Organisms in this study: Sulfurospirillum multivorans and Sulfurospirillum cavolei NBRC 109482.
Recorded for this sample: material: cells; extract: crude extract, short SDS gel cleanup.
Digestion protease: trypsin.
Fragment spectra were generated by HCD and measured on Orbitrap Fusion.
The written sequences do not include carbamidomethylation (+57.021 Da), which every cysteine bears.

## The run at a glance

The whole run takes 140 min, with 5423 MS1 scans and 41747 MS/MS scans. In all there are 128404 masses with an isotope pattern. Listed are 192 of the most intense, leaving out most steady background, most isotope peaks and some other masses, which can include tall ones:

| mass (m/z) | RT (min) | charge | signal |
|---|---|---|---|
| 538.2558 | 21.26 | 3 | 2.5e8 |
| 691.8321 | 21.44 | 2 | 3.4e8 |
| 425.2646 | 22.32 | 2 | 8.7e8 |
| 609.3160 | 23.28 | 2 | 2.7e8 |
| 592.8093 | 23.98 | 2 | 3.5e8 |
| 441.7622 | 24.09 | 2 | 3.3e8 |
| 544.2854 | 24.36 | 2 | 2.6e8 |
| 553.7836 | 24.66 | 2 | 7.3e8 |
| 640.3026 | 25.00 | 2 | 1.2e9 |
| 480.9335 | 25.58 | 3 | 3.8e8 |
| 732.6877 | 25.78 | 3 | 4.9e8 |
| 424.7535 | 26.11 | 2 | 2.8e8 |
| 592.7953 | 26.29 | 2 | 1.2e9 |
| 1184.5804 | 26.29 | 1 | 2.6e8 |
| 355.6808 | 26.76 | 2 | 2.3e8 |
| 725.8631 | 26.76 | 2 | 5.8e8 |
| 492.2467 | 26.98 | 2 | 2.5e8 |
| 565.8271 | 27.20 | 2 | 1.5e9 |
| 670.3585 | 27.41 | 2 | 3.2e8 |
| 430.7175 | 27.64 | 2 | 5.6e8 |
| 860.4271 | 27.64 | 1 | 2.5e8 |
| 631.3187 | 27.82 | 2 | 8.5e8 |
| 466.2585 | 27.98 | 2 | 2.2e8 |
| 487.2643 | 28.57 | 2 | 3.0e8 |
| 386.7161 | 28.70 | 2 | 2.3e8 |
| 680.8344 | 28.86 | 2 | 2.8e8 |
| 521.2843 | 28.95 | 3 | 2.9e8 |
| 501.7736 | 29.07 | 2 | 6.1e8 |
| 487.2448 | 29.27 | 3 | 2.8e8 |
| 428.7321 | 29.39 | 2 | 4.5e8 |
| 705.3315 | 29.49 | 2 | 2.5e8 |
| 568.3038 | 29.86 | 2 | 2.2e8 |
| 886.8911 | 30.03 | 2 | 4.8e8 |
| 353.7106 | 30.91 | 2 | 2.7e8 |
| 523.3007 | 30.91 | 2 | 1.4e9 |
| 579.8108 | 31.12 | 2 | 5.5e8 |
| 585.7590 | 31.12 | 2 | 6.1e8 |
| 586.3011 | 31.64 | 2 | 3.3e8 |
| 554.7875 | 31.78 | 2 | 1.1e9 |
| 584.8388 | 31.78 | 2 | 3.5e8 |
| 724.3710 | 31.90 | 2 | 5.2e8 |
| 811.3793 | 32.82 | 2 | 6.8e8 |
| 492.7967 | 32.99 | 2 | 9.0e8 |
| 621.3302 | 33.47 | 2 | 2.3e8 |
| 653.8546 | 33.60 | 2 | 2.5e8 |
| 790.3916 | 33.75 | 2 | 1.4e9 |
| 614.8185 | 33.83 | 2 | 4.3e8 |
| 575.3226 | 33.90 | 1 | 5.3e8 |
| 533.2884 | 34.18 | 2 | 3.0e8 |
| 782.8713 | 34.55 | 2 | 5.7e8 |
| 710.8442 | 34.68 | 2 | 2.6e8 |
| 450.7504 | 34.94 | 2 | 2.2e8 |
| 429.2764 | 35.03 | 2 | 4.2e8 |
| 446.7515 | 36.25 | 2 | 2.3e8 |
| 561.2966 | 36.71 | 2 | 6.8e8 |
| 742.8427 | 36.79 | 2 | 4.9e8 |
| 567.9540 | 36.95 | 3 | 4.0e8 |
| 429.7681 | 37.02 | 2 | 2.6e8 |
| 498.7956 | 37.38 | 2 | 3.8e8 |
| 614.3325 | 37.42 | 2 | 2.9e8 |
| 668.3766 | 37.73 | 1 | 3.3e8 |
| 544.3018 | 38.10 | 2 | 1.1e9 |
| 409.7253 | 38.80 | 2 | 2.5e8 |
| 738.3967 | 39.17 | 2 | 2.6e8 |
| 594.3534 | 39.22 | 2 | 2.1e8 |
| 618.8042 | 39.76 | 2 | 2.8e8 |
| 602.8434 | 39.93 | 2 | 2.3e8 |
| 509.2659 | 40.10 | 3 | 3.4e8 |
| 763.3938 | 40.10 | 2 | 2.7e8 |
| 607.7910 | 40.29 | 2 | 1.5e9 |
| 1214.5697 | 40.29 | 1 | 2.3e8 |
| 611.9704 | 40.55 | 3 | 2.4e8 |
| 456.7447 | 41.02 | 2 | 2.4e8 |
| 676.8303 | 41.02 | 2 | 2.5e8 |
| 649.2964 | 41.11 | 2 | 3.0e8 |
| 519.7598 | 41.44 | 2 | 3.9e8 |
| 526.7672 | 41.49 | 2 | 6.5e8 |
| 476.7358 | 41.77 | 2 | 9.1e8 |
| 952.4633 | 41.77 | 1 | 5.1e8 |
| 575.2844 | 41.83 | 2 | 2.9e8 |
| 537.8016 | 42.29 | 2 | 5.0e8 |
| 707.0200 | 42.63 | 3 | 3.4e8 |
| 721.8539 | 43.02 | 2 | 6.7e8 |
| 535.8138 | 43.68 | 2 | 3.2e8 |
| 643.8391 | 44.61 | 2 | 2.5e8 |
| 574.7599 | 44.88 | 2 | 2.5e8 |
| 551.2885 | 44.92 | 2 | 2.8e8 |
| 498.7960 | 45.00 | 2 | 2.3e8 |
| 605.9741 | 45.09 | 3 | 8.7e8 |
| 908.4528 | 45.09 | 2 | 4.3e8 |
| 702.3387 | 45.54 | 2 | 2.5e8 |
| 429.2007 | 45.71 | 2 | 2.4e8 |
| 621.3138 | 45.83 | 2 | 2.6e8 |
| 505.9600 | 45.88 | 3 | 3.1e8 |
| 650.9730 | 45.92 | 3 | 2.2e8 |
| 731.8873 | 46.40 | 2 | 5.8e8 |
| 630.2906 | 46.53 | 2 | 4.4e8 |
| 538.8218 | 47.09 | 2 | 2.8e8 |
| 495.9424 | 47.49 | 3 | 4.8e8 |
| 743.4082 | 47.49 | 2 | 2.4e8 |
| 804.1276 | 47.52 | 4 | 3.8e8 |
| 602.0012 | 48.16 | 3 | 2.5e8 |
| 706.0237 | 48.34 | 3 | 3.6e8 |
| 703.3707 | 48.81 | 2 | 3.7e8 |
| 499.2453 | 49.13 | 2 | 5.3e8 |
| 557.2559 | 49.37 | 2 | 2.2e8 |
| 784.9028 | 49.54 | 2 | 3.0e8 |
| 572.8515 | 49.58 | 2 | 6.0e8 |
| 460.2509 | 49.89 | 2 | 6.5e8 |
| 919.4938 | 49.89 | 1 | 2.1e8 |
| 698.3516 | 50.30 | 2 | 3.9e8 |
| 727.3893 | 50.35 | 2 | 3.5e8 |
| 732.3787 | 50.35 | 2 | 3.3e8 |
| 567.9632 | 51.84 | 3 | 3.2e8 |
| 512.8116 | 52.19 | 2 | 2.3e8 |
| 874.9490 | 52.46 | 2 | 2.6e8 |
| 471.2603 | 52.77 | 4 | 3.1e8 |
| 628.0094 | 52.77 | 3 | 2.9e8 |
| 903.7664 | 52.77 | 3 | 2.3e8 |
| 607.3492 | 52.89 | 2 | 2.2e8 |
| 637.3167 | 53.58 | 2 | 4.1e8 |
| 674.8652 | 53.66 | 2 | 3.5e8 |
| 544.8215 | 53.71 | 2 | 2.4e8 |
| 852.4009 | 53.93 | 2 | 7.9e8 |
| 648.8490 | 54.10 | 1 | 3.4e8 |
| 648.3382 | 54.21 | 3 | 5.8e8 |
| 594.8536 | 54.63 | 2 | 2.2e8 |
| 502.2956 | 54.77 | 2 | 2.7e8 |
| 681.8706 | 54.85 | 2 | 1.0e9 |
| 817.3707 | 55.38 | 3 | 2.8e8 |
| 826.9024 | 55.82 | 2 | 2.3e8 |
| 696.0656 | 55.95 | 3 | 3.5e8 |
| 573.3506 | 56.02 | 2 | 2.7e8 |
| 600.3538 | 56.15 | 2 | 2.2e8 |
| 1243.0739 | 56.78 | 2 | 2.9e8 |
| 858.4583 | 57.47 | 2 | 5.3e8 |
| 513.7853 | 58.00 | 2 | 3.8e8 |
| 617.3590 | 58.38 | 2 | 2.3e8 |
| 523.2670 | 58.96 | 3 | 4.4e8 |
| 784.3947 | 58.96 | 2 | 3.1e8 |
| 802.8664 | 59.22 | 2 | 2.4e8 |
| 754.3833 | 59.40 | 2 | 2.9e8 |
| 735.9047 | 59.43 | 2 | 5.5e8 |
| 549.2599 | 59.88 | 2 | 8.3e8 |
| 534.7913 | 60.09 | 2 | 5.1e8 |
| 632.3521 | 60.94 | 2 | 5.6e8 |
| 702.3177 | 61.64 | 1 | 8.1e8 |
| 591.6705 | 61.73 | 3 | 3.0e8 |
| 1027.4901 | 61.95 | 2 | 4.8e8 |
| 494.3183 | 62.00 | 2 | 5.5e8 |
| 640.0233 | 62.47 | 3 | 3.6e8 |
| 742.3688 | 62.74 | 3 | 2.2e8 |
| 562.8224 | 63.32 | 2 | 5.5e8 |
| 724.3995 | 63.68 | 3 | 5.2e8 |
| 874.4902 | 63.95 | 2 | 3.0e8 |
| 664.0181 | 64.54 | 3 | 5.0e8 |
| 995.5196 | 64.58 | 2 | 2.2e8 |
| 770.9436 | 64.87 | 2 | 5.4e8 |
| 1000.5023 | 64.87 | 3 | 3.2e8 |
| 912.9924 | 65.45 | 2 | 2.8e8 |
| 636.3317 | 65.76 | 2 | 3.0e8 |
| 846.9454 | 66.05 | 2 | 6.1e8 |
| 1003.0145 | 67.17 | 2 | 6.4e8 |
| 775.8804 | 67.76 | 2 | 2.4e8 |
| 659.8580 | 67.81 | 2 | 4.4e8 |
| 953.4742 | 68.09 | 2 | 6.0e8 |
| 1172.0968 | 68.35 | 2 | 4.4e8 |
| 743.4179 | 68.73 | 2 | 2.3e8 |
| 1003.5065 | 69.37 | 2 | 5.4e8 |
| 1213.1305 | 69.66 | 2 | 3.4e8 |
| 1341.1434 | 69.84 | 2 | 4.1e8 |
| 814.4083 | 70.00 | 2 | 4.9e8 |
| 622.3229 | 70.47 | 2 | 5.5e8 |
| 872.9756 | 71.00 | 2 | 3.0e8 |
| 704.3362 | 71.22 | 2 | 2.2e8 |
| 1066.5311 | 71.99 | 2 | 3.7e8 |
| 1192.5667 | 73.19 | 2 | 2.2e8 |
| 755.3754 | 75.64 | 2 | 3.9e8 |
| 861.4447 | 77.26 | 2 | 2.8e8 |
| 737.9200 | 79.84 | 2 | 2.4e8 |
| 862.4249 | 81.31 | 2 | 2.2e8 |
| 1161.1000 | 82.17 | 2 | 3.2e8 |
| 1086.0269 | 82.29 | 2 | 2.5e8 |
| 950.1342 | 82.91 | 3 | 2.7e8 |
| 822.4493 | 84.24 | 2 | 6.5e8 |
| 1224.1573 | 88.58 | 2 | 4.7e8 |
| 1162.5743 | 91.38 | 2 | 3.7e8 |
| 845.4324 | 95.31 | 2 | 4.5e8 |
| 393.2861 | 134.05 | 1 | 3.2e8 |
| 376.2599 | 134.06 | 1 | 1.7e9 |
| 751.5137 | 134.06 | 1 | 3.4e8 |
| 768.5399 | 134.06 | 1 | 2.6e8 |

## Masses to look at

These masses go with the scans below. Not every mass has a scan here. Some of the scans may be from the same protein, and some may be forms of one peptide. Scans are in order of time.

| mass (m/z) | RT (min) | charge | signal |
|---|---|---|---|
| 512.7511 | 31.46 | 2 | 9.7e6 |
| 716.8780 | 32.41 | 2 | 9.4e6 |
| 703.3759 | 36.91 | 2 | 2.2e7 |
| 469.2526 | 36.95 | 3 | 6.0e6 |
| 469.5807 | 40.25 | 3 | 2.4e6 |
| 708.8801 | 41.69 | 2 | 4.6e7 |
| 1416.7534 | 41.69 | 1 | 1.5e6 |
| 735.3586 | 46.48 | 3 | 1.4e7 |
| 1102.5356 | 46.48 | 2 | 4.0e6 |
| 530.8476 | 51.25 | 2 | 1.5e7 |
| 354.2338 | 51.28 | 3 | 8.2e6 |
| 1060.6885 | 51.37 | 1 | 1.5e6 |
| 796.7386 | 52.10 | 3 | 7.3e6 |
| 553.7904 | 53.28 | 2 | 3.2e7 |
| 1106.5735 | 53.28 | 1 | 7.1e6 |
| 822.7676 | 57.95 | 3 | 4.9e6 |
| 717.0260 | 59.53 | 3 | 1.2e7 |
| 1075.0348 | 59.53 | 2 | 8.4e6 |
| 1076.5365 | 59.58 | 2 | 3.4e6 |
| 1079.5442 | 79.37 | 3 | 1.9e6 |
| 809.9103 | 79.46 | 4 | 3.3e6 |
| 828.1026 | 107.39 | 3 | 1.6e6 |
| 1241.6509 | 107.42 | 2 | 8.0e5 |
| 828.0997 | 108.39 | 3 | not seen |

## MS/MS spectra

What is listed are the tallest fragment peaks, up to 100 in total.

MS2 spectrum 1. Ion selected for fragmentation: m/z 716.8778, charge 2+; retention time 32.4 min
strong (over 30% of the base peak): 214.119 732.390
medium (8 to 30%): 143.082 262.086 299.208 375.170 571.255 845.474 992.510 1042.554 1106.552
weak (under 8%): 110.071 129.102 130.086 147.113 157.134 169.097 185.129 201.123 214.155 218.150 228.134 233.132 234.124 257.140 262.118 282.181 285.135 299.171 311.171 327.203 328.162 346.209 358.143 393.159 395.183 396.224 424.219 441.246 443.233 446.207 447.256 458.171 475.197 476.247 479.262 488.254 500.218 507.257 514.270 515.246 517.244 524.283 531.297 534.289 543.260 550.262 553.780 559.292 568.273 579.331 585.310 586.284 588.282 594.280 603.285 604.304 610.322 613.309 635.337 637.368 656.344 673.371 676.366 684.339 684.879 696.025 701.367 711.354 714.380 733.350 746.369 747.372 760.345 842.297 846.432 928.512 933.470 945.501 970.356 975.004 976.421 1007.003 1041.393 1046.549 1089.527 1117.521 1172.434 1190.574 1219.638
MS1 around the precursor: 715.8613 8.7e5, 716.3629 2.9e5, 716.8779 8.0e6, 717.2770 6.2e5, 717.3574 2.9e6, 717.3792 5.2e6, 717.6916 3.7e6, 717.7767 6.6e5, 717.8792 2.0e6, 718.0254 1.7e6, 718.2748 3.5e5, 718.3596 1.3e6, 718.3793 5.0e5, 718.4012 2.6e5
Identified fragments:
m/z 147.113: y1 +K
m/z 218.150: y2 +A
m/z 346.209: y4 +GA
m/z 447.256: y5 +T
m/z 534.289: y6 +S
m/z 635.337: y7 +T
m/z 732.390: y8 +P
m/z 845.474: y9 +I
m/z 992.510: y10 +M(+15.99)
m/z 1106.552: y11 +N
m/z 553.780: y11++
m/z 1219.638: y12 +I
m/z 610.322: y12++
m/z 143.082: b2 +AA
m/z 214.119: b3 +A
m/z 327.203: b4 +I
m/z 441.246: b5 +N
m/z 588.282: b6 +M(+15.99)
m/z 701.367: b7 +I
m/z 129.102: y1-H2O
m/z 130.086: y1-NH3
m/z 201.123: y2-NH3
m/z 714.380: y8-H2O
m/z 928.512: y10-CH4SO
m/z 1042.554: y11-CH4SO
m/z 1089.527: y11-NH3
m/z 424.219: b5-NH3
m/z 524.283: b6-CH4SO
m/z 571.255: b6-NH3
m/z 637.368: b7-CH4SO
m/z 684.339: b7-NH3
m/z 299.208: a4
m/z 673.371: a7
m/z 684.879: p-CH4SO++
m/z 157.134: internal-AI-CO
m/z 185.129: internal-AI
m/z 228.134: internal-IN
m/z 262.086: internal-NM(+15.99)
m/z 299.171: internal-AIN
m/z 375.170: internal-INM(+15.99)
m/z 446.207: internal-AINM(+15.99)
m/z 488.254: internal-INM(+15.99)I
m/z 515.246: internal-PTSTGA
Proposed sequence: AAAINM(+15.99)IPTSTGAAK 99%
Protein: Glyceraldehyde-3-phosphate dehydrogenase (gapA, A0AA86AL51)

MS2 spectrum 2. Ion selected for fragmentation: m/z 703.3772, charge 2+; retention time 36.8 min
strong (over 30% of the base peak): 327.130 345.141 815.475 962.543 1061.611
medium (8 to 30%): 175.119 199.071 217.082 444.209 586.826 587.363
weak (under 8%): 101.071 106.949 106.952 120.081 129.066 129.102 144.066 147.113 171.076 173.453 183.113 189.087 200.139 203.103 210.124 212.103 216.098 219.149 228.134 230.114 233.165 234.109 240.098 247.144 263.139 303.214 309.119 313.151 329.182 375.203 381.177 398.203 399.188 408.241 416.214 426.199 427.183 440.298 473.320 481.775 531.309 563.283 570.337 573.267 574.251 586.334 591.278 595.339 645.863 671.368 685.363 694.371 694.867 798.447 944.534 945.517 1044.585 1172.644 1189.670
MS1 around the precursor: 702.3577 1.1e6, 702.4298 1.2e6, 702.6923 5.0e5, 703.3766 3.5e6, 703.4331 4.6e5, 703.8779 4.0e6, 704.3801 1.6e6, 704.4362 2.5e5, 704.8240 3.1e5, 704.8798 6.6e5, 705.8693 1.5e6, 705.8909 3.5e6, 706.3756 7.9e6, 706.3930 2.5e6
Identified fragments:
m/z 175.119: y1 +R
m/z 303.214: y2 +K
m/z 473.320: y4 +GI
m/z 587.363: y5 +N
m/z 815.475: y7 +ID
m/z 408.241: y7++
m/z 962.543: y8 +F
m/z 481.775: y8++
m/z 1061.611: y9 +V
m/z 531.309: y9++
m/z 1189.670: y10 +Q
m/z 595.339: y10++
m/z 645.863: y11++ +T
m/z 217.082: b2 +DT
m/z 345.141: b3 +Q
m/z 444.209: b4 +V
m/z 591.278: b5 +F
m/z 570.337: y5-NH3
m/z 685.363: y6-NH3
m/z 798.447: y7-NH3
m/z 944.534: y8-H2O
m/z 945.517: y8-NH3
m/z 1044.585: y9-NH3
m/z 1172.644: y10-NH3
m/z 586.334: y10-H2O++
m/z 586.826: y10-NH3++
m/z 199.071: b2-H2O
m/z 327.130: b3-H2O
m/z 426.199: b4-H2O
m/z 427.183: b4-NH3
m/z 573.267: b5-H2O
m/z 574.251: b5-NH3
m/z 189.087: a2
m/z 416.214: a4
m/z 563.283: a5
m/z 694.371: p-H2O++
m/z 694.867: p-NH3++
m/z 200.139: internal-QV-CO
m/z 212.103: internal-TQ-H2O
m/z 219.149: internal-VF-CO
m/z 228.134: internal-QV
m/z 230.114: internal-TQ
m/z 247.144: internal-VF
m/z 329.182: internal-TQV
m/z 375.203: internal-QVF
m/z 101.071: Q immonium
m/z 120.081: F immonium
Proposed sequence: DTQVFIDNGIKR 99%
Protein: Glyceraldehyde-3-phosphate dehydrogenase (gapA, A0AA86AL51)

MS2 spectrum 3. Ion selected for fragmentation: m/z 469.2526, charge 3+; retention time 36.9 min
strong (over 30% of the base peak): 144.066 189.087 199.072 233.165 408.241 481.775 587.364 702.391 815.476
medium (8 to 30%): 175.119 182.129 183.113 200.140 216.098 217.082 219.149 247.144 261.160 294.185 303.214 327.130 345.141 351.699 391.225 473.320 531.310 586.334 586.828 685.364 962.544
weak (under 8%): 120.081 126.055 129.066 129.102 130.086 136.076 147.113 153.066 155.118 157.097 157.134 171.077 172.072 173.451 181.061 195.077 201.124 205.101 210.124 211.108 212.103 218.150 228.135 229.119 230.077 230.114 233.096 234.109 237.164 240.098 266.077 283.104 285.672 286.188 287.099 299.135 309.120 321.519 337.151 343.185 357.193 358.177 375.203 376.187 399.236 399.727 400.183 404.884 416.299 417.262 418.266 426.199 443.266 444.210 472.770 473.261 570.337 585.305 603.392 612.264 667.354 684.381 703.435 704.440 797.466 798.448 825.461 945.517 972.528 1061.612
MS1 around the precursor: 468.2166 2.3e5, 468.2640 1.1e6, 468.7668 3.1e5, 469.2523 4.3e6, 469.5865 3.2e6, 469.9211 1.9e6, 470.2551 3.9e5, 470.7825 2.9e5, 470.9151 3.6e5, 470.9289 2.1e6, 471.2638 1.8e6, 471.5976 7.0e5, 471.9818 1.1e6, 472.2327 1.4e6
The same neutral mass as scan 2, in a different charge state and at about the same time. The peaks in common include that scan's y4, y5, y7, y7++, y8, y8++, y9 and y9++.
Identified fragments:
m/z 175.119: y1 +R
m/z 303.214: y2 +K
m/z 416.299: y3 +I
m/z 473.320: y4 +G
m/z 237.164: y4++
m/z 587.364: y5 +N
m/z 294.185: y5++
m/z 702.391: y6 +D
m/z 351.699: y6++
m/z 815.476: y7 +I
m/z 408.241: y7++
m/z 962.544: y8 +F
m/z 481.775: y8++
m/z 1061.612: y9 +V
m/z 531.310: y9++
m/z 217.082: b2 +DT
m/z 345.141: b3 +Q
m/z 444.210: b4 +V
m/z 286.188: y2-NH3
m/z 200.140: y3-NH3++
m/z 570.337: y5-NH3
m/z 285.672: y5-NH3++
m/z 684.381: y6-H2O
m/z 685.364: y6-NH3
m/z 343.185: y6-NH3++
m/z 797.466: y7-H2O
m/z 798.448: y7-NH3
m/z 399.236: y7-H2O++
m/z 399.727: y7-NH3++
m/z 945.517: y8-NH3
m/z 472.770: y8-H2O++
m/z 473.261: y8-NH3++
m/z 586.334: y10-H2O++
m/z 586.828: y10-NH3++
m/z 199.072: b2-H2O
m/z 327.130: b3-H2O
m/z 426.199: b4-H2O
m/z 189.087: a2
m/z 172.072: internal-NG
m/z 201.124: internal-ID-CO
m/z 212.103: internal-TQ-H2O
m/z 219.149: internal-VF-CO
m/z 228.135: internal-QV
m/z 229.119: internal-ID
m/z 230.077: internal-DN
m/z 230.114: internal-TQ
m/z 233.165: internal-FI-CO
m/z 247.144: internal-VF
m/z 261.160: internal-FI
m/z 287.099: internal-DNG
m/z 375.203: internal-QVF
m/z 376.187: internal-FID
m/z 400.183: internal-IDNG
m/z 120.081: F immonium
Proposed sequence: DTQVFIDNGIKR 99%
Protein: Glyceraldehyde-3-phosphate dehydrogenase (gapA, A0AA86AL51)

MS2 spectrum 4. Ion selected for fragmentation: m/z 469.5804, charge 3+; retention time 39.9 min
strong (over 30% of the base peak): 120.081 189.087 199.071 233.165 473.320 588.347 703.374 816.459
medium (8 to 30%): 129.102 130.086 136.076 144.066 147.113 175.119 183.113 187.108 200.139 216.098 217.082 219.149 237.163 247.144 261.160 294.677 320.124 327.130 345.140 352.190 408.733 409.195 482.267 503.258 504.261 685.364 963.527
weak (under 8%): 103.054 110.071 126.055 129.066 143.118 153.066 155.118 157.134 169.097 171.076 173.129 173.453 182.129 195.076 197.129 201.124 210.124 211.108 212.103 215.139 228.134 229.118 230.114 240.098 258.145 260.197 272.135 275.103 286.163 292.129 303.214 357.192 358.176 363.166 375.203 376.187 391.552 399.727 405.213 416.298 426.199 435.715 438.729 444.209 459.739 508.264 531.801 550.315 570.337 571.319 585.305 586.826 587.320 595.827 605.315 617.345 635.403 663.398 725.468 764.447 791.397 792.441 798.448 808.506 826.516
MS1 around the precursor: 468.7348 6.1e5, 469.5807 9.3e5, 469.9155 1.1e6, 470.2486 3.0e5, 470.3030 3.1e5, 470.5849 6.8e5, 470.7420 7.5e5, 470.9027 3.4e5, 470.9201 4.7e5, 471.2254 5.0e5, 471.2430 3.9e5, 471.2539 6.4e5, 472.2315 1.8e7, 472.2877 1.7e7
Against scan 2, this peptide measures about 0.98 Da heavier. Recurring here: that scan's b2, b3, b4, y1, y2 and y4. Moved by the same mass, divided by the ion's charge: that scan's y5 to 588.347, y7 to 816.459, y7++ to 408.733, y8 to 963.527, y8++ to 482.267.
Identified fragments:
m/z 175.119: y1 +R
m/z 303.214: y2 +K
m/z 416.298: y3 +I
m/z 473.320: y4 +G
m/z 237.163: y4++
m/z 588.347: y5 +N(+0.98)
m/z 294.677: y5++
m/z 703.374: y6 +D
m/z 352.190: y6++
m/z 816.459: y7 +I
m/z 408.733: y7++
m/z 963.527: y8 +F
m/z 482.267: y8++
m/z 531.801: y9++ +V
m/z 595.827: y10++ +Q
m/z 217.082: b2 +DT
m/z 345.140: b3 +Q
m/z 444.209: b4 +V
m/z 200.139: y3-NH3++
m/z 571.319: y5-NH3
m/z 286.163: y5-NH3++
m/z 685.364: y6-H2O
m/z 798.448: y7-H2O
m/z 399.727: y7-H2O++
m/z 586.826: y10-H2O++
m/z 587.320: y10-NH3++
m/z 199.071: b2-H2O
m/z 327.130: b3-H2O
m/z 426.199: b4-H2O
m/z 189.087: a2
m/z 201.124: internal-ID-CO
m/z 212.103: internal-TQ-H2O
m/z 219.149: internal-VF-CO
m/z 228.134: internal-QV
m/z 229.118: internal-ID
m/z 230.114: internal-TQ
m/z 233.165: internal-FI-CO
m/z 247.144: internal-VF
m/z 261.160: internal-FI
m/z 375.203: internal-QVF
m/z 376.187: internal-FID
m/z 120.081: F immonium
Proposed sequence: DTQVFIDN(+0.98)GIKR 99%
Protein: Glyceraldehyde-3-phosphate dehydrogenase (gapA, A0AA86AL51)

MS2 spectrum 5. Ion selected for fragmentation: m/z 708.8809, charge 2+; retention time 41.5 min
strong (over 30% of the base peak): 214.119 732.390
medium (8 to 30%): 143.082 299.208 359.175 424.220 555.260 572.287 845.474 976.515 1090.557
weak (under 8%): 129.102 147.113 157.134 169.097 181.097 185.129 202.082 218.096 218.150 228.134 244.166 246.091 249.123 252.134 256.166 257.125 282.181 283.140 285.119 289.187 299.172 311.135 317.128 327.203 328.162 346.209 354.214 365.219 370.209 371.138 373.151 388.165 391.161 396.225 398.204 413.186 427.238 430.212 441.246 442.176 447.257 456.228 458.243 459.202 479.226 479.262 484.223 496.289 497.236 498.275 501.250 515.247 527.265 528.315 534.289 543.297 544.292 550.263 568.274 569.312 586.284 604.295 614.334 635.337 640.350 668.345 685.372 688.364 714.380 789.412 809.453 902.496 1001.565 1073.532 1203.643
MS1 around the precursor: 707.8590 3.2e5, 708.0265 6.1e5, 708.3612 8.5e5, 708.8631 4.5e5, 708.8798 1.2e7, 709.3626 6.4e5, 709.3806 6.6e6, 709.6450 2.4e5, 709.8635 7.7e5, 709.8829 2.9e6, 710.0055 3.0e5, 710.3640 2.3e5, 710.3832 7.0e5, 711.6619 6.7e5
Compared with scan 1, this peptide measures about 15.99 Da lighter. Shared peaks include scan 1's y1, y2, y4, y5, y6, y7, y8 and y9. Shifted by that mass: that scan's b6 to 572.287, b7 to 685.372, y10 to 976.515, y11 to 1090.557, y12 to 1203.643.
Identified fragments:
m/z 147.113: y1 +K
m/z 218.150: y2 +A
m/z 289.187: y3 +A
m/z 346.209: y4 +G
m/z 447.257: y5 +T
m/z 534.289: y6 +S
m/z 635.337: y7 +T
m/z 732.390: y8 +P
m/z 845.474: y9 +I
m/z 976.515: y10 +M
m/z 1090.557: y11 +N
m/z 1203.643: y12 +I
m/z 143.082: b2 +AA
m/z 214.119: b3 +A
m/z 327.203: b4 +I
m/z 441.246: b5 +N
m/z 572.287: b6 +M
m/z 685.372: b7 +I
m/z 129.102: y1-H2O
m/z 714.380: y8-H2O
m/z 1073.532: y11-NH3
m/z 424.220: b5-NH3
m/z 555.260: b6-NH3
m/z 668.345: b7-NH3
m/z 299.208: a4
m/z 544.292: a6
m/z 157.134: internal-AI-CO
m/z 185.129: internal-AI
m/z 218.096: internal-NM-CO
m/z 228.134: internal-IN
m/z 246.091: internal-NM
m/z 256.166: internal-AAI
m/z 299.172: internal-AIN
m/z 359.175: internal-INM
m/z 370.209: internal-AAIN
m/z 430.212: internal-AINM
m/z 456.228: internal-NMIP
m/z 515.247: internal-PTSTGA
Proposed sequence: AAAINMIPTSTGAAK 99%
Protein: Glyceraldehyde-3-phosphate dehydrogenase (gapA, A0AA86AL51)

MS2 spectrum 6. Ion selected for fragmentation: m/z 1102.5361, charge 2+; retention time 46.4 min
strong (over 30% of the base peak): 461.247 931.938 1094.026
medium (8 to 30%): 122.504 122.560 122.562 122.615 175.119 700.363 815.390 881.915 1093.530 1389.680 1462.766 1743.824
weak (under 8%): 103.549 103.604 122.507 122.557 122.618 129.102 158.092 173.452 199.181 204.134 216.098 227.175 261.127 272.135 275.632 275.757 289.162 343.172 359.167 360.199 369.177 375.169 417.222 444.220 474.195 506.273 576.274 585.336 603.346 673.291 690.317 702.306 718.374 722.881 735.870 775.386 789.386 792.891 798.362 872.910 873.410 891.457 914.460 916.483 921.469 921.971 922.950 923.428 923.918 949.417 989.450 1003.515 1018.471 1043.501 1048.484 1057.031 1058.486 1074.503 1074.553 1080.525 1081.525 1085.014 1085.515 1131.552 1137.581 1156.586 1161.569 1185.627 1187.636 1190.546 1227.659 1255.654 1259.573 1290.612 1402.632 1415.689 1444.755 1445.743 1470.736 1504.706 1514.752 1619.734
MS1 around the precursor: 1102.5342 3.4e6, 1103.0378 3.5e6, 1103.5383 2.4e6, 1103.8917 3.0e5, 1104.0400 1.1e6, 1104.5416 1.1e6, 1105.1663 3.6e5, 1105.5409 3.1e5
Identified fragments:
m/z 175.119: y1 +R
m/z 289.162: y2 +N
m/z 360.199: y3 +A
m/z 461.247: y4 +T
m/z 576.274: y5 +D
m/z 690.317: y6 +N
m/z 789.386: y7 +V
m/z 949.417: y8 +C
m/z 1048.484: y9 +V
m/z 1161.569: y10 +L
m/z 1290.612: y11 +E
m/z 1389.680: y12 +V
m/z 1504.706: y13 +D
m/z 1619.734: y14 +D
m/z 931.938: y16++ +SR
m/z 989.450: y17++ +D
m/z 227.175: b2 +II
m/z 585.336: b5 +DSR
m/z 700.363: b6 +D
m/z 815.390: b7 +D
m/z 914.460: b8 +V
m/z 1043.501: b9 +E
m/z 1156.586: b10 +L
m/z 1255.654: b11 +V
m/z 1415.689: b12 +C
m/z 1514.752: b13 +V
m/z 1743.824: b15 +ND
m/z 158.092: y1-NH3
m/z 272.135: y2-NH3
m/z 343.172: y3-NH3
m/z 444.220: y4-NH3
m/z 673.291: y6-NH3
m/z 923.428: y16-NH3++
m/z 798.362: b7-NH3
m/z 199.181: a2
m/z 1227.659: a11
m/z 1093.530: p-H2O++
m/z 1094.026: p-NH3++
m/z 359.167: internal-DSR
m/z 474.195: internal-DSRD
Proposed sequence: IIDSRDDVELVCVNDTANR 99%
Protein: Glyceraldehyde-3-phosphate dehydrogenase (gapA, A0AA86AL51)

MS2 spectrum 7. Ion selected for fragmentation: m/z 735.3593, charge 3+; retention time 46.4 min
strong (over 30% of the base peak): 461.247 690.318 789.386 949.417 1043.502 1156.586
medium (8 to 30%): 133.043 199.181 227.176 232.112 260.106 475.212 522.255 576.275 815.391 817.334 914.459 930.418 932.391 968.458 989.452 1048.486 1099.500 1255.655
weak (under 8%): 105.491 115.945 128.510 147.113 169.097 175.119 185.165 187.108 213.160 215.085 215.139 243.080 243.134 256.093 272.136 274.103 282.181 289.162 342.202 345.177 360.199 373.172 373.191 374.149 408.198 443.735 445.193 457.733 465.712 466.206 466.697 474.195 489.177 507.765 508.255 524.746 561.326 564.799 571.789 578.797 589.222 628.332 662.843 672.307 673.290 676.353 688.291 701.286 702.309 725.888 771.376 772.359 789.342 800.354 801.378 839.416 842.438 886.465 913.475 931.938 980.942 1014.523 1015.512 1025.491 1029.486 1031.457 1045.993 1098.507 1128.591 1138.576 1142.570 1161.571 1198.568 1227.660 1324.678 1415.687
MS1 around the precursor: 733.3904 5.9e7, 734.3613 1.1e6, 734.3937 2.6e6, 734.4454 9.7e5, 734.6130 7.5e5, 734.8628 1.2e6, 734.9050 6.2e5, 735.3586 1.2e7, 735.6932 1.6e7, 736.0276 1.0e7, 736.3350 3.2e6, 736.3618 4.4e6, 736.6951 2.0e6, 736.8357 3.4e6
The same neutral mass as scan 6, at another charge and at about the same time. Recurring here: scan 6's y5, y6, y7, y8, y9, y10, y16++ and y17++.
Identified fragments:
m/z 175.119: y1 +R
m/z 289.162: y2 +N
m/z 360.199: y3 +A
m/z 461.247: y4 +T
m/z 576.275: y5 +D
m/z 690.318: y6 +N
m/z 789.386: y7 +V
m/z 949.417: y8 +C
m/z 475.212: y8++
m/z 1048.486: y9 +V
m/z 524.746: y9++
m/z 1161.571: y10 +L
m/z 931.938: y16++
m/z 989.452: y17++ +D
m/z 1045.993: y18++ +I
m/z 227.176: b2 +II
m/z 342.202: b3 +D
m/z 815.391: b7
m/z 408.198: b7++
m/z 914.459: b8 +V
m/z 457.733: b8++
m/z 1043.502: b9 +E
m/z 522.255: b9++
m/z 1156.586: b10 +L
m/z 578.797: b10++
m/z 1255.655: b11 +V
m/z 628.332: b11++
m/z 1415.687: b12 +C
m/z 272.136: y2-NH3
m/z 672.307: y6-H2O
m/z 673.290: y6-NH3
m/z 771.376: y7-H2O
m/z 772.359: y7-NH3
m/z 932.391: y8-NH3
m/z 466.206: y8-H2O++
m/z 466.697: y8-NH3++
m/z 1031.457: y9-NH3
m/z 980.942: y17-NH3++
m/z 1025.491: b9-H2O
m/z 1138.576: b10-H2O
m/z 199.181: a2
m/z 886.465: a8
m/z 1015.512: a9
m/z 1128.591: a10
m/z 1227.660: a11
m/z 185.165: internal-LV-CO
m/z 213.160: internal-LV
m/z 215.139: internal-EL-CO
m/z 232.112: internal-VC-CO
m/z 243.134: internal-EL
m/z 260.106: internal-VC
m/z 373.191: internal-LVC
m/z 374.149: internal-CVN
m/z 474.195: internal-DSRD
m/z 489.177: internal-CVND
m/z 133.043: C(cam) immonium
Proposed sequence: IIDSRDDVELVCVNDTANR 99%
Protein: Glyceraldehyde-3-phosphate dehydrogenase (gapA, A0AA86AL51)
Another precursor seems to contribute: ASDVMEYDSDIVK/2 at m/z 736.34, with y1 147.113, b3 274.103, b4 373.172, y5 561.326, y6 676.353, y7 839.416, y8 968.458, y9 1099.500, y10 1198.568

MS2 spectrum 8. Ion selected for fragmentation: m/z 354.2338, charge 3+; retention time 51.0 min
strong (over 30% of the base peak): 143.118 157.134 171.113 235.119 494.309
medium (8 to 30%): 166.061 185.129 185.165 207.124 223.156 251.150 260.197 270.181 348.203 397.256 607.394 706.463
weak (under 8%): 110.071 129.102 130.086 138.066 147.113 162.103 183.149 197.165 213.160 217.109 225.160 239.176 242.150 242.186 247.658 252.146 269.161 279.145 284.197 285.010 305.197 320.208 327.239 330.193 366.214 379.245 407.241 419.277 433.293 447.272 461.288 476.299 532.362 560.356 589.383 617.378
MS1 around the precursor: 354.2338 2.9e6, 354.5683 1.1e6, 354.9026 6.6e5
Identified fragments:
m/z 147.113: y1 +K
m/z 260.197: y2 +L
m/z 397.256: y3 +H
m/z 494.309: y4 +P
m/z 247.658: y4++
m/z 607.394: y5 +L
m/z 706.463: y6 +V
m/z 185.129: b2 +AI
m/z 242.150: b3 +G
m/z 129.102: y1-H2O
m/z 130.086: y1-NH3
m/z 242.186: y2-H2O
m/z 379.245: y3-H2O
m/z 476.299: y4-H2O
m/z 157.134: a2
m/z 143.118: internal-IG-CO
m/z 171.113: internal-IG
m/z 185.165: internal-LV-CO
m/z 207.124: internal-PH-CO
m/z 213.160: internal-LV
m/z 223.156: internal-HL-CO
m/z 235.119: internal-PH
m/z 251.150: internal-HL
m/z 270.181: internal-GLV
m/z 284.197: internal-IGL
m/z 348.203: internal-LPH
m/z 447.272: internal-VLPH
m/z 461.288: internal-LPHL
m/z 110.071: H immonium
Proposed sequence: AIGLVLPHLK 99%
Protein: Glyceraldehyde-3-phosphate dehydrogenase (gapA, A0AA86AL51)

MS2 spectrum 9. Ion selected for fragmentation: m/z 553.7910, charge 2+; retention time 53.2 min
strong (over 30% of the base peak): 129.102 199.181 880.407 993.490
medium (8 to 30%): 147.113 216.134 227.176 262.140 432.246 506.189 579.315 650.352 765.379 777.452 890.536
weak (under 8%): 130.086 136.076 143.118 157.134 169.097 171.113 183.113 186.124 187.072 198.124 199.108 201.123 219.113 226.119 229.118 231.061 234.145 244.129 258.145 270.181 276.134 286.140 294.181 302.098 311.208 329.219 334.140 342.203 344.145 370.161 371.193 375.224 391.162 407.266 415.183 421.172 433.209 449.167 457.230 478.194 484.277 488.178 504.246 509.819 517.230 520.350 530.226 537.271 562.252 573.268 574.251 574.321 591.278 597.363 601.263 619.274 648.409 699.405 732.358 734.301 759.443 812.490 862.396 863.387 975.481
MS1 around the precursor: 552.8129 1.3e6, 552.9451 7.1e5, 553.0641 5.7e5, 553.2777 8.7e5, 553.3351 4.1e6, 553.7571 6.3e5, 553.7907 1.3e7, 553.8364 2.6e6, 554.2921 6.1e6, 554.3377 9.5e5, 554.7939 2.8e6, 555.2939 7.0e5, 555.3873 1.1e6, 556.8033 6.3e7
Identified fragments:
m/z 147.113: y1 +K
m/z 262.140: y2 +D
m/z 375.224: y3 +I
m/z 432.246: y4 +G
m/z 579.315: y5 +F
m/z 650.352: y6 +A
m/z 765.379: y7 +D
m/z 880.407: y8 +D
m/z 993.490: y9 +L
m/z 227.176: b2 +IL
m/z 342.203: b3 +D
m/z 457.230: b4 +D
m/z 732.358: b7 +AFG
m/z 129.102: y1-H2O
m/z 130.086: y1-NH3
m/z 244.129: y2-H2O
m/z 862.396: y8-H2O
m/z 863.387: y8-NH3
m/z 975.481: y9-H2O
m/z 199.181: a2
m/z 143.118: internal-GI-CO
m/z 171.113: internal-GI
m/z 187.072: internal-DA
m/z 201.123: internal-LD-CO
m/z 219.113: internal-AF
m/z 229.118: internal-LD
m/z 231.061: internal-DD
m/z 276.134: internal-AFG
m/z 286.140: internal-GID
m/z 302.098: internal-DDA
m/z 334.140: internal-DAF
m/z 344.145: internal-LDD
m/z 391.162: internal-DAFG
m/z 415.183: internal-LDDA
m/z 433.209: internal-FGID
m/z 449.167: internal-DDAF
Proposed sequence: ILDDAFGIDK 99%
Protein: Glyceraldehyde-3-phosphate dehydrogenase (gapA, A0AA86AL51)
Another precursor seems to contribute: SKLEQLLFK/2 at m/z 553.33, with b2 216.134, y2 294.181, b3 329.219, y3 407.266, y4 520.350, y5 648.409, b6 699.405, y6 777.452, b7 812.490, y7 890.536

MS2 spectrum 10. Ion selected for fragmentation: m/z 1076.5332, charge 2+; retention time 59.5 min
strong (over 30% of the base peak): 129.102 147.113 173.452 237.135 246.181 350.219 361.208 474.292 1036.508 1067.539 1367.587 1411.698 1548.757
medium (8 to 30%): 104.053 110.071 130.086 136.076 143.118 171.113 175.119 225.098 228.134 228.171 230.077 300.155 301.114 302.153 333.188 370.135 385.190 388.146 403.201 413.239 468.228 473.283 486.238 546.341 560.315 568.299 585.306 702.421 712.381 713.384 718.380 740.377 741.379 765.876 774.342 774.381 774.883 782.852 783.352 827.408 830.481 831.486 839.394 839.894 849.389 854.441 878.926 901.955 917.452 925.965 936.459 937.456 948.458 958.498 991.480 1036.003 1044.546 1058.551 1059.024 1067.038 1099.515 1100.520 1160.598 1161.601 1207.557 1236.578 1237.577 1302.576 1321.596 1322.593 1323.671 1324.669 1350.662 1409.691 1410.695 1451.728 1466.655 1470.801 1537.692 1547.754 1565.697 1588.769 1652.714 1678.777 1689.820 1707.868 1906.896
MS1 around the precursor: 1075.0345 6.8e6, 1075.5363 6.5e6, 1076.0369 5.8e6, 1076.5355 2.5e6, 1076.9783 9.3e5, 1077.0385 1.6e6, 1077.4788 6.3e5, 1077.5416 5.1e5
Identified fragments:
m/z 147.113: y1 +K
m/z 246.181: y2 +V
m/z 361.208: y3 +D
m/z 474.292: y4 +L
m/z 171.113: b2 +GL
m/z 302.153: b3 +M
m/z 403.201: b4 +T
m/z 740.377: b7 +TVH
m/z 827.408: b8 +S
m/z 129.102: y1-H2O
m/z 130.086: y1-NH3
m/z 228.171: y2-H2O
m/z 385.190: b4-H2O
m/z 486.238: b5-H2O
m/z 585.306: b6-H2O
m/z 1302.576: b12-H2O
m/z 143.118: a2
m/z 712.381: a7
m/z 104.053: M immonium
m/z 110.071: H immonium
m/z 136.076: Y immonium
m/z 713.384: a7 isotope
m/z 741.379: b7 isotope
Proposed sequence: GLMTTVHSYTNDQ(+0.98)NILDVK at M+2 40%; alternatively GLMTTVHSYTNDQN(+0.98)ILDVK at M+2 35%; alternatively GLMTTVHSYTN(+0.98)DQNILDVK at M+2 15%
Protein: Glyceraldehyde-3-phosphate dehydrogenase (gapA, A0AA86AL51)

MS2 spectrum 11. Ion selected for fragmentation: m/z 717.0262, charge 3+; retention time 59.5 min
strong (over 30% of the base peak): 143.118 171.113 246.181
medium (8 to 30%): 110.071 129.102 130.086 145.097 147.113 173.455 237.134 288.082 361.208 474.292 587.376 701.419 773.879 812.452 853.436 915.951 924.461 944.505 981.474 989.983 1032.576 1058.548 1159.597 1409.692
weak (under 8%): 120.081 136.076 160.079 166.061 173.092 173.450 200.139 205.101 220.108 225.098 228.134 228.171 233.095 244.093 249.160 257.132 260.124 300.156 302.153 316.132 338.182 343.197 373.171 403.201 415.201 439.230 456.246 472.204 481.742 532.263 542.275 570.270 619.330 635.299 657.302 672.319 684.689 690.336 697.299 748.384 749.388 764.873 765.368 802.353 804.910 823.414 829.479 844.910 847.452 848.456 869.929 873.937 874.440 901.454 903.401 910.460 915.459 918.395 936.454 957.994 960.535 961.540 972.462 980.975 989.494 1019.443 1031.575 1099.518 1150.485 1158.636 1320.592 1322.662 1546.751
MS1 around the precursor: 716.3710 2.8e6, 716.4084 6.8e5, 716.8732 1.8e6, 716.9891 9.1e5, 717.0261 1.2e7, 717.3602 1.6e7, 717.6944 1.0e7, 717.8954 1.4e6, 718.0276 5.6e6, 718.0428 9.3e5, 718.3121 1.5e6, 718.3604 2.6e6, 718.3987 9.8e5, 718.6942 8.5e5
Identified fragments:
m/z 147.113: y1 +K
m/z 246.181: y2 +V
m/z 361.208: y3 +D
m/z 474.292: y4 +L
m/z 587.376: y5 +I
m/z 701.419: y6 +N
m/z 829.479: y7 +Q
m/z 944.505: y8 +D
m/z 1058.548: y9 +N
m/z 1159.597: y10 +T
m/z 1322.662: y11 +Y
m/z 1409.692: y12 +S
m/z 1546.751: y13 +H
m/z 773.879: y13++
m/z 823.414: y14++ +V
m/z 873.937: y15++ +T
m/z 924.461: y16++ +T
m/z 989.983: y17++ +M
m/z 171.113: b2 +GL
m/z 302.153: b3 +M
m/z 403.201: b4 +T
m/z 1320.592: b12
m/z 129.102: y1-H2O
m/z 130.086: y1-NH3
m/z 228.171: y2-H2O
m/z 343.197: y3-H2O
m/z 812.452: y7-NH3
m/z 764.873: y13-H2O++
m/z 765.368: y13-NH3++
m/z 915.459: y16-H2O++
m/z 915.951: y16-NH3++
m/z 980.975: y17-H2O++
m/z 981.474: y17-NH3++
m/z 972.462: b9-H2O
m/z 143.118: a2
m/z 200.139: internal-NI-CO
m/z 205.101: internal-MT-CO
m/z 225.098: internal-HS
m/z 228.134: internal-NI
m/z 233.095: internal-MT
m/z 237.134: internal-VH
m/z 244.093: internal-DQ
m/z 338.182: internal-TVH
m/z 439.230: internal-TTVH
m/z 456.246: internal-NILD
m/z 110.071: H immonium
m/z 136.076: Y immonium
m/z 874.440: y15++ isotope
Proposed sequence: GLMTTVHSYTNDQNILDVK 99%
Protein: Glyceraldehyde-3-phosphate dehydrogenase (gapA, A0AA86AL51)

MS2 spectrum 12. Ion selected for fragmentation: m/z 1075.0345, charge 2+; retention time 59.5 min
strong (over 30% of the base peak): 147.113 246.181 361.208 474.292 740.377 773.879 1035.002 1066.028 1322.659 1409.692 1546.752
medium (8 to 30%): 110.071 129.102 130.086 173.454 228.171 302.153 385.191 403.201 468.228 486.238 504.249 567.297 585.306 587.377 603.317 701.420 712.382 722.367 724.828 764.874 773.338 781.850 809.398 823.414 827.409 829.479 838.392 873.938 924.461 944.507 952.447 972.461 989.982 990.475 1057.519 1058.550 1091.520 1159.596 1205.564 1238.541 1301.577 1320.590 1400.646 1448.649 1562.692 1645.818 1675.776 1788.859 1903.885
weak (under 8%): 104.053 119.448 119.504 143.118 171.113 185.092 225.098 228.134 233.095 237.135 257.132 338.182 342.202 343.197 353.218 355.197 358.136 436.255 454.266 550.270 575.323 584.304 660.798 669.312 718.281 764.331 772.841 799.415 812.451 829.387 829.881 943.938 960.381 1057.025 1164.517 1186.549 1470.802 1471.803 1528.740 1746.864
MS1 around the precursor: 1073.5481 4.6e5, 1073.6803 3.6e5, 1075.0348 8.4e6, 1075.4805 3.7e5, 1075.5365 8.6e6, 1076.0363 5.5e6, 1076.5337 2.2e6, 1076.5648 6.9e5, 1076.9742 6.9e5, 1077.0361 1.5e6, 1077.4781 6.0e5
The same neutral mass as scan 11, at another charge and at about the same time. The peaks in common include that scan's y11, y12, y13, y13++, y14++, y15++, y16++ and y17++.
Identified fragments:
m/z 147.113: y1 +K
m/z 246.181: y2 +V
m/z 361.208: y3 +D
m/z 474.292: y4 +L
m/z 587.377: y5 +I
m/z 701.420: y6 +N
m/z 829.479: y7 +Q
m/z 944.507: y8 +D
m/z 1058.550: y9 +N
m/z 1159.596: y10 +T
m/z 1322.659: y11 +Y
m/z 1409.692: y12 +S
m/z 1546.752: y13 +H
m/z 773.879: y13++
m/z 1645.818: y14 +V
m/z 823.414: y14++
m/z 1746.864: y15 +T
m/z 873.938: y15++
m/z 924.461: y16++ +T
m/z 989.982: y17++ +M
m/z 171.113: b2 +GL
m/z 302.153: b3 +M
m/z 403.201: b4 +T
m/z 504.249: b5 +T
m/z 603.317: b6 +V
m/z 740.377: b7 +H
m/z 827.409: b8 +S
m/z 990.475: b9 +Y
m/z 1091.520: b10 +T
m/z 1205.564: b11 +N
m/z 1320.590: b12 +D
m/z 660.798: b12++
m/z 1448.649: b13 +Q
m/z 724.828: b13++
m/z 1562.692: b14 +N
m/z 781.850: b14++
m/z 1675.776: b15 +I
m/z 838.392: b15++
m/z 1788.859: b16 +L
m/z 1903.885: b17 +D
m/z 952.447: b17++
m/z 129.102: y1-H2O
m/z 130.086: y1-NH3
m/z 228.171: y2-H2O
m/z 343.197: y3-H2O
m/z 812.451: y7-NH3
m/z 1528.740: y13-H2O
m/z 764.874: y13-H2O++
m/z 385.191: b4-H2O
m/z 486.238: b5-H2O
m/z 585.306: b6-H2O
m/z 722.367: b7-H2O
m/z 809.398: b8-H2O
m/z 972.461: b9-H2O
m/z 772.841: b14-H2O++
m/z 773.338: b14-NH3++
m/z 829.387: b15-H2O++
m/z 829.881: b15-NH3++
m/z 943.938: b17-NH3++
m/z 143.118: a2
m/z 575.323: a6
m/z 712.382: a7
m/z 799.415: a8
m/z 1066.028: p-H2O++
m/z 225.098: internal-HS
m/z 228.134: internal-NI
m/z 233.095: internal-MT
m/z 237.135: internal-VH
m/z 338.182: internal-TVH
m/z 342.202: internal-ILD
m/z 358.136: internal-NDQ
m/z 104.053: M immonium
m/z 110.071: H immonium
Proposed sequence: GLMTTVHSYTNDQNILDVK 99%
Protein: Glyceraldehyde-3-phosphate dehydrogenase (gapA, A0AA86AL51)

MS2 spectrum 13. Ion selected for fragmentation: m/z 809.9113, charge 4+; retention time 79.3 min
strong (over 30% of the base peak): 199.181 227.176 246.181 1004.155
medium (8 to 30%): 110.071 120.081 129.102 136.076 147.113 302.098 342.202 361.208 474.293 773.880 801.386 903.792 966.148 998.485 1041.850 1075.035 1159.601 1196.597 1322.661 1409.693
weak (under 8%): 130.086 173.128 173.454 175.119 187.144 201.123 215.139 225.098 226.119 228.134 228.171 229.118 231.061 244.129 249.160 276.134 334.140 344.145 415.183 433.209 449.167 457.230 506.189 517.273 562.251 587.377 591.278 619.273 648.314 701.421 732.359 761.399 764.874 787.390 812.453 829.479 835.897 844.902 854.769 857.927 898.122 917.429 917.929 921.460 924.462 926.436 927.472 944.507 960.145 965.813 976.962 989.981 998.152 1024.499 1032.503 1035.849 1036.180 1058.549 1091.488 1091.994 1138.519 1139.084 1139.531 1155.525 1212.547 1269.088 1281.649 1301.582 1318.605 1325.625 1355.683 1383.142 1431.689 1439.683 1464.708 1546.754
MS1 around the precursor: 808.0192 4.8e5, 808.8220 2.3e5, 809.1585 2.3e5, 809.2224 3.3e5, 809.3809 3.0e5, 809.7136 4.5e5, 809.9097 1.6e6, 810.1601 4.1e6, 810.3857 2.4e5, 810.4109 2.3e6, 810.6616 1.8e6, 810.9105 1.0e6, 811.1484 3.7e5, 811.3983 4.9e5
Compared with scan 11, this peptide measures about 1087.56 Da heavier. The peaks in common include that scan's y9, y10, y11, y12, y13, y13++, y16++ and y17++.
Identified fragments:
m/z 147.113: y1 +K
m/z 246.181: y2 +V
m/z 361.208: y3 +D
m/z 474.293: y4 +L
m/z 587.377: y5 +I
m/z 701.421: y6 +N
m/z 829.479: y7 +Q
m/z 944.507: y8 +D
m/z 1058.549: y9 +N
m/z 1159.601: y10 +T
m/z 1322.661: y11 +Y
m/z 1409.693: y12 +S
m/z 1546.754: y13 +H
m/z 773.880: y13++
m/z 924.462: y16++ +TTV
m/z 989.981: y17++ +M
m/z 1075.035: y19++ +GL
m/z 1139.084: y20++ +K
m/z 1196.597: y21++ +D
m/z 1281.649: y23++ +GI
m/z 854.769: y23+++
m/z 903.792: y24+++ +F
m/z 927.472: y25+++ +A
m/z 965.813: y26+++ +D
m/z 1004.155: y27+++ +D
m/z 1041.850: y28+++ +L
m/z 227.176: b2 +IL
m/z 342.202: b3 +D
m/z 457.230: b4 +D
m/z 732.359: b7 +AFG
m/z 1325.625: b24++
m/z 129.102: y1-H2O
m/z 130.086: y1-NH3
m/z 228.171: y2-H2O
m/z 812.453: y7-NH3
m/z 764.874: y13-H2O++
m/z 199.181: a2
m/z 173.128: internal-TV-CO
m/z 201.123: internal-TV
m/z 225.098: internal-HS
m/z 228.134: internal-NI
m/z 229.118: internal-LD
m/z 231.061: internal-DD
m/z 244.129: internal-DK
m/z 276.134: internal-AFG
m/z 302.098: internal-DDA
m/z 334.140: internal-DAF
m/z 344.145: internal-LDD
m/z 415.183: internal-LDDA
m/z 433.209: internal-FGID
m/z 449.167: internal-DDAF
m/z 110.071: H immonium
m/z 120.081: F immonium
m/z 136.076: Y immonium
m/z 966.148: y26+++ isotope
Proposed sequence: ILDDAFGIDKGLMTTVHSYTNDQNILDVK 99%
Protein: Glyceraldehyde-3-phosphate dehydrogenase (gapA, A0AA86AL51)

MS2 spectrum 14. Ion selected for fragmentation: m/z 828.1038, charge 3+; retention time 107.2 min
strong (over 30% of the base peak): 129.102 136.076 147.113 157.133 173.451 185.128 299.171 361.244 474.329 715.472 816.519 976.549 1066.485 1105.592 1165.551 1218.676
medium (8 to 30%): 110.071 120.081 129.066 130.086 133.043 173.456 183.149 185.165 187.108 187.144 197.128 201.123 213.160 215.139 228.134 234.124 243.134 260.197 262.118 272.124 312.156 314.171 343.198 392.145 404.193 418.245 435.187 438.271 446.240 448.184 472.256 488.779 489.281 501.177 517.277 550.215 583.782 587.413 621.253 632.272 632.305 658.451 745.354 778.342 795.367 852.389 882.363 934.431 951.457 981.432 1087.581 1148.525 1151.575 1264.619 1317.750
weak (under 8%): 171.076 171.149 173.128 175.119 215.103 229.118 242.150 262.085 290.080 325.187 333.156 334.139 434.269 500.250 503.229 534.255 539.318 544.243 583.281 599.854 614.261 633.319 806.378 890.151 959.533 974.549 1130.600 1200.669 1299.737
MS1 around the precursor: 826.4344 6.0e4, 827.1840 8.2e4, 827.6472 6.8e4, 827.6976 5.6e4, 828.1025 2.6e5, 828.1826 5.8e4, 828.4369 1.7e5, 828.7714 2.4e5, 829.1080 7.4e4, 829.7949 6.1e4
Identified fragments:
m/z 147.113: y1 +K
m/z 260.197: y2 +L
m/z 361.244: y3 +T
m/z 474.329: y4 +L
m/z 587.413: y5 +L
m/z 658.451: y6 +A
m/z 715.472: y7 +G
m/z 816.519: y8 +T
m/z 976.549: y9 +C
m/z 488.779: y9++
m/z 1105.592: y10 +E
m/z 1218.676: y11 +L
m/z 1317.750: y12 +V
m/z 185.128: b2 +AL
m/z 299.171: b3 +N
m/z 446.240: b4 +F
m/z 517.277: b5 +A
m/z 632.305: b6 +D
m/z 795.367: b7 +Y
m/z 852.389: b8 +G
m/z 951.457: b9 +V
m/z 1066.485: b10 +D
m/z 1165.551: b11 +V
m/z 1264.619: b12 +V
m/z 129.102: y1-H2O
m/z 130.086: y1-NH3
m/z 1087.581: y10-H2O
m/z 1200.669: y11-H2O
m/z 1299.737: y12-H2O
m/z 500.250: b5-NH3
m/z 778.342: b7-NH3
m/z 934.431: b9-NH3
m/z 1148.525: b11-NH3
m/z 157.133: a2
m/z 418.245: a4
m/z 489.281: a5
m/z 129.066: internal-GA
m/z 185.165: internal-VL-CO
m/z 187.108: internal-VD-CO
m/z 187.144: internal-LT-CO
m/z 197.128: internal-LT-H2O
m/z 213.160: internal-VL
m/z 215.103: internal-VD
m/z 215.139: internal-LT
m/z 228.134: internal-LN
m/z 234.124: internal-NF-CO
m/z 242.150: internal-GAL
m/z 243.134: internal-LE
m/z 262.085: internal-CT
m/z 262.118: internal-NF
m/z 272.124: internal-GVD
m/z 290.080: internal-EC
m/z 314.171: internal-VDV
m/z 333.156: internal-NFA
m/z 334.139: internal-FAD
m/z 343.198: internal-TGAL
m/z 435.187: internal-DYGV
m/z 448.184: internal-NFAD
m/z 120.081: F immonium
m/z 133.043: C(cam) immonium
m/z 136.076: Y immonium
Proposed sequence: ALNFADYGVDVVLECTGALLTLK 99%
Protein: Glyceraldehyde-3-phosphate dehydrogenase (gapA, A0AA86AL51)

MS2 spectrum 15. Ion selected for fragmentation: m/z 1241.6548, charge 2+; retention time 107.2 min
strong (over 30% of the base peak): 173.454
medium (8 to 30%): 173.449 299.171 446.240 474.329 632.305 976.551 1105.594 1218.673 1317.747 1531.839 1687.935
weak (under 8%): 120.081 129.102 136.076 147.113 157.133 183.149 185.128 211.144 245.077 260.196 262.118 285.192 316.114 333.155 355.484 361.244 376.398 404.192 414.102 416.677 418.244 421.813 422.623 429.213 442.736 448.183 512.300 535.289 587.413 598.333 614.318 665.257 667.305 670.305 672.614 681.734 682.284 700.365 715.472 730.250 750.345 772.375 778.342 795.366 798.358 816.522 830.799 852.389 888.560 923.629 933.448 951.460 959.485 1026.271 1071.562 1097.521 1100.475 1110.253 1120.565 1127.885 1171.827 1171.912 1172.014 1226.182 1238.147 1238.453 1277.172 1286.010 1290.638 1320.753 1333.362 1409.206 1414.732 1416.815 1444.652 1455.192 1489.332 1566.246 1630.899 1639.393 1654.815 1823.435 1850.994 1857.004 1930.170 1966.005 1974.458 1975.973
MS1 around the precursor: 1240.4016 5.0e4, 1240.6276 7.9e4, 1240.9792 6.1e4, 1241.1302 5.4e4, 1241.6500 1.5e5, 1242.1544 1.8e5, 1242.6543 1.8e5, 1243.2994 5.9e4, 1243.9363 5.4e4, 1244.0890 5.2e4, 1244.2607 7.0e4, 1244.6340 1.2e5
The same neutral mass as scan 14, in a different charge state and at about the same time. Shared peaks include that scan's y4, y5, y7, y8, y9, y10, y11 and y12.
Identified fragments:
m/z 147.113: y1 +K
m/z 260.196: y2 +L
m/z 361.244: y3 +T
m/z 474.329: y4 +L
m/z 587.413: y5 +L
m/z 715.472: y7 +GA
m/z 816.522: y8 +T
m/z 976.551: y9 +C
m/z 1105.594: y10 +E
m/z 1218.673: y11 +L
m/z 1317.747: y12 +V
m/z 1416.815: y13 +V
m/z 1531.839: y14 +D
m/z 1630.899: y15 +V
m/z 1687.935: y16 +G
m/z 1850.994: y17 +Y
m/z 1966.005: y18 +D
m/z 185.128: b2 +AL
m/z 299.171: b3 +N
m/z 446.240: b4 +F
m/z 632.305: b6 +AD
m/z 795.366: b7 +Y
m/z 852.389: b8 +G
m/z 951.460: b9 +V
m/z 129.102: y1-H2O
m/z 429.213: b4-NH3
m/z 778.342: b7-NH3
m/z 933.448: b9-H2O
m/z 157.133: a2
m/z 418.244: a4
m/z 333.155: internal-NFA
m/z 448.183: internal-NFAD
m/z 120.081: F immonium
m/z 136.076: Y immonium
Proposed sequence: ALNFADYGVDVVLECTGALLTLK 99%
Protein: Glyceraldehyde-3-phosphate dehydrogenase (gapA, A0AA86AL51)

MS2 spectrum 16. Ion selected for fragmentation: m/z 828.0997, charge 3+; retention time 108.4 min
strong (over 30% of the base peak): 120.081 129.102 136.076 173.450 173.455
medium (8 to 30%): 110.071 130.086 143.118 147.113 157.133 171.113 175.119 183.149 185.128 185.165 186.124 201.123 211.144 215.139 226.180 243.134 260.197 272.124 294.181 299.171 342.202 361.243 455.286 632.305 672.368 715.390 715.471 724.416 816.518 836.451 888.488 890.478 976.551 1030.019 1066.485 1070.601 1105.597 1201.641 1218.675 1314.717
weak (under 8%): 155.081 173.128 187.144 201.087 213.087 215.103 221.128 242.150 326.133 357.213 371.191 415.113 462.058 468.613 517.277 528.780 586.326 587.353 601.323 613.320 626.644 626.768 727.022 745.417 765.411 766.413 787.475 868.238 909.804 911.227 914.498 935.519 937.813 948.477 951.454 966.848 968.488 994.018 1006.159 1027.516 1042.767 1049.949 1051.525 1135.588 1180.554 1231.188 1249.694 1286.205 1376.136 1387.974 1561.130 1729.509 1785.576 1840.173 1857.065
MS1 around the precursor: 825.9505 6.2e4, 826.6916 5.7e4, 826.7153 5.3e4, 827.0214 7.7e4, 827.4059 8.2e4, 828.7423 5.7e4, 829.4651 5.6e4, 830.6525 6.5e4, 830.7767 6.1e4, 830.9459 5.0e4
The same precursor as scan 14. The peaks in common include scan 14's y1, y2, y3, y7, y8, y9, y10 and y11.
Identified fragments:
m/z 147.113: y1 +K
m/z 260.197: y2 +L
m/z 361.243: y3 +T
m/z 715.471: y7
m/z 816.518: y8 +T
m/z 976.551: y9 +C
m/z 1105.597: y10 +E
m/z 1218.675: y11 +L
m/z 185.128: b2 +AL
m/z 299.171: b3 +N
m/z 517.277: b5 +FA
m/z 632.305: b6 +D
m/z 951.454: b9 +YGV
m/z 1066.485: b10 +D
m/z 129.102: y1-H2O
m/z 130.086: y1-NH3
m/z 1201.641: y11-NH3
m/z 601.323: y11-NH3++
m/z 157.133: a2
m/z 242.150: internal-GAL
m/z 272.124: internal-GVD
m/z 342.202: internal-VLE
m/z 371.191: internal-GVDV
m/z 120.081: F immonium
m/z 136.076: Y immonium
Proposed sequence: ALNFADYGVDVVLECTGALLTLK 99%
Protein: Glyceraldehyde-3-phosphate dehydrogenase (gapA, A0AA86AL51)

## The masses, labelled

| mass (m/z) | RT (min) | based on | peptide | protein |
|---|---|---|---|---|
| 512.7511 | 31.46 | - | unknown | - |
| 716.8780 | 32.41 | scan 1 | AAAINM(+15.99)IPTSTGAAK | gapA |
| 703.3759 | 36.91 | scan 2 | DTQVFIDNGIKR | gapA |
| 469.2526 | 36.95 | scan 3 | DTQVFIDNGIKR | gapA |
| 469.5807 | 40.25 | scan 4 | DTQVFIDN(+0.98)GIKR | gapA |
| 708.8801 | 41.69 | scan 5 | AAAINMIPTSTGAAK | gapA |
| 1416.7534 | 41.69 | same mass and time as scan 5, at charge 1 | AAAINMIPTSTGAAK | gapA |
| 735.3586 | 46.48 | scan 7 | IIDSRDDVELVCVNDTANR | gapA |
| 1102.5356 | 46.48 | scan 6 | IIDSRDDVELVCVNDTANR | gapA |
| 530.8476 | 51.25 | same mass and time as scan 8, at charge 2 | AIGLVLPHLK | gapA |
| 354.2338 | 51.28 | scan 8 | AIGLVLPHLK | gapA |
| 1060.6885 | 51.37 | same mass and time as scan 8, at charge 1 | AIGLVLPHLK | gapA |
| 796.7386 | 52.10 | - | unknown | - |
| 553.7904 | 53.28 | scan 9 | ILDDAFGIDK | gapA |
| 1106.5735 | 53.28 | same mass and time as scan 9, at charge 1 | ILDDAFGIDK | gapA |
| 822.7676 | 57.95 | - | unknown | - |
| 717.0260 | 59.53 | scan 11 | GLMTTVHSYTNDQNILDVK | gapA |
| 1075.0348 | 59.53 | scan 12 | GLMTTVHSYTNDQNILDVK | gapA |
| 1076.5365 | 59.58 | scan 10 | GLMTTVHSYTNDQ(+0.98)NILDVK at M+2 (uncertain) | gapA |
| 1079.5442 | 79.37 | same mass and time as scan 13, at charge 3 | ILDDAFGIDKGLMTTVHSYTNDQNILDVK | gapA |
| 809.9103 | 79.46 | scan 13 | ILDDAFGIDKGLMTTVHSYTNDQNILDVK | gapA |
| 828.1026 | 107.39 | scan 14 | ALNFADYGVDVVLECTGALLTLK | gapA |
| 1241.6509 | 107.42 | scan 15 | ALNFADYGVDVVLECTGALLTLK | gapA |
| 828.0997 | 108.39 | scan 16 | ALNFADYGVDVVLECTGALLTLK | gapA |

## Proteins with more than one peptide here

- Scans 1, 2, 3, 4, 5, 6, 7, 8, 9, 10, 11, 12, 13, 14, 15 and 16: 8 peptides of Glyceraldehyde-3-phosphate dehydrogenase (gapA, A0AA86AL51). These scans cover residues 20-38, 83-117, 162-190 and 200-224 of its 332 residues.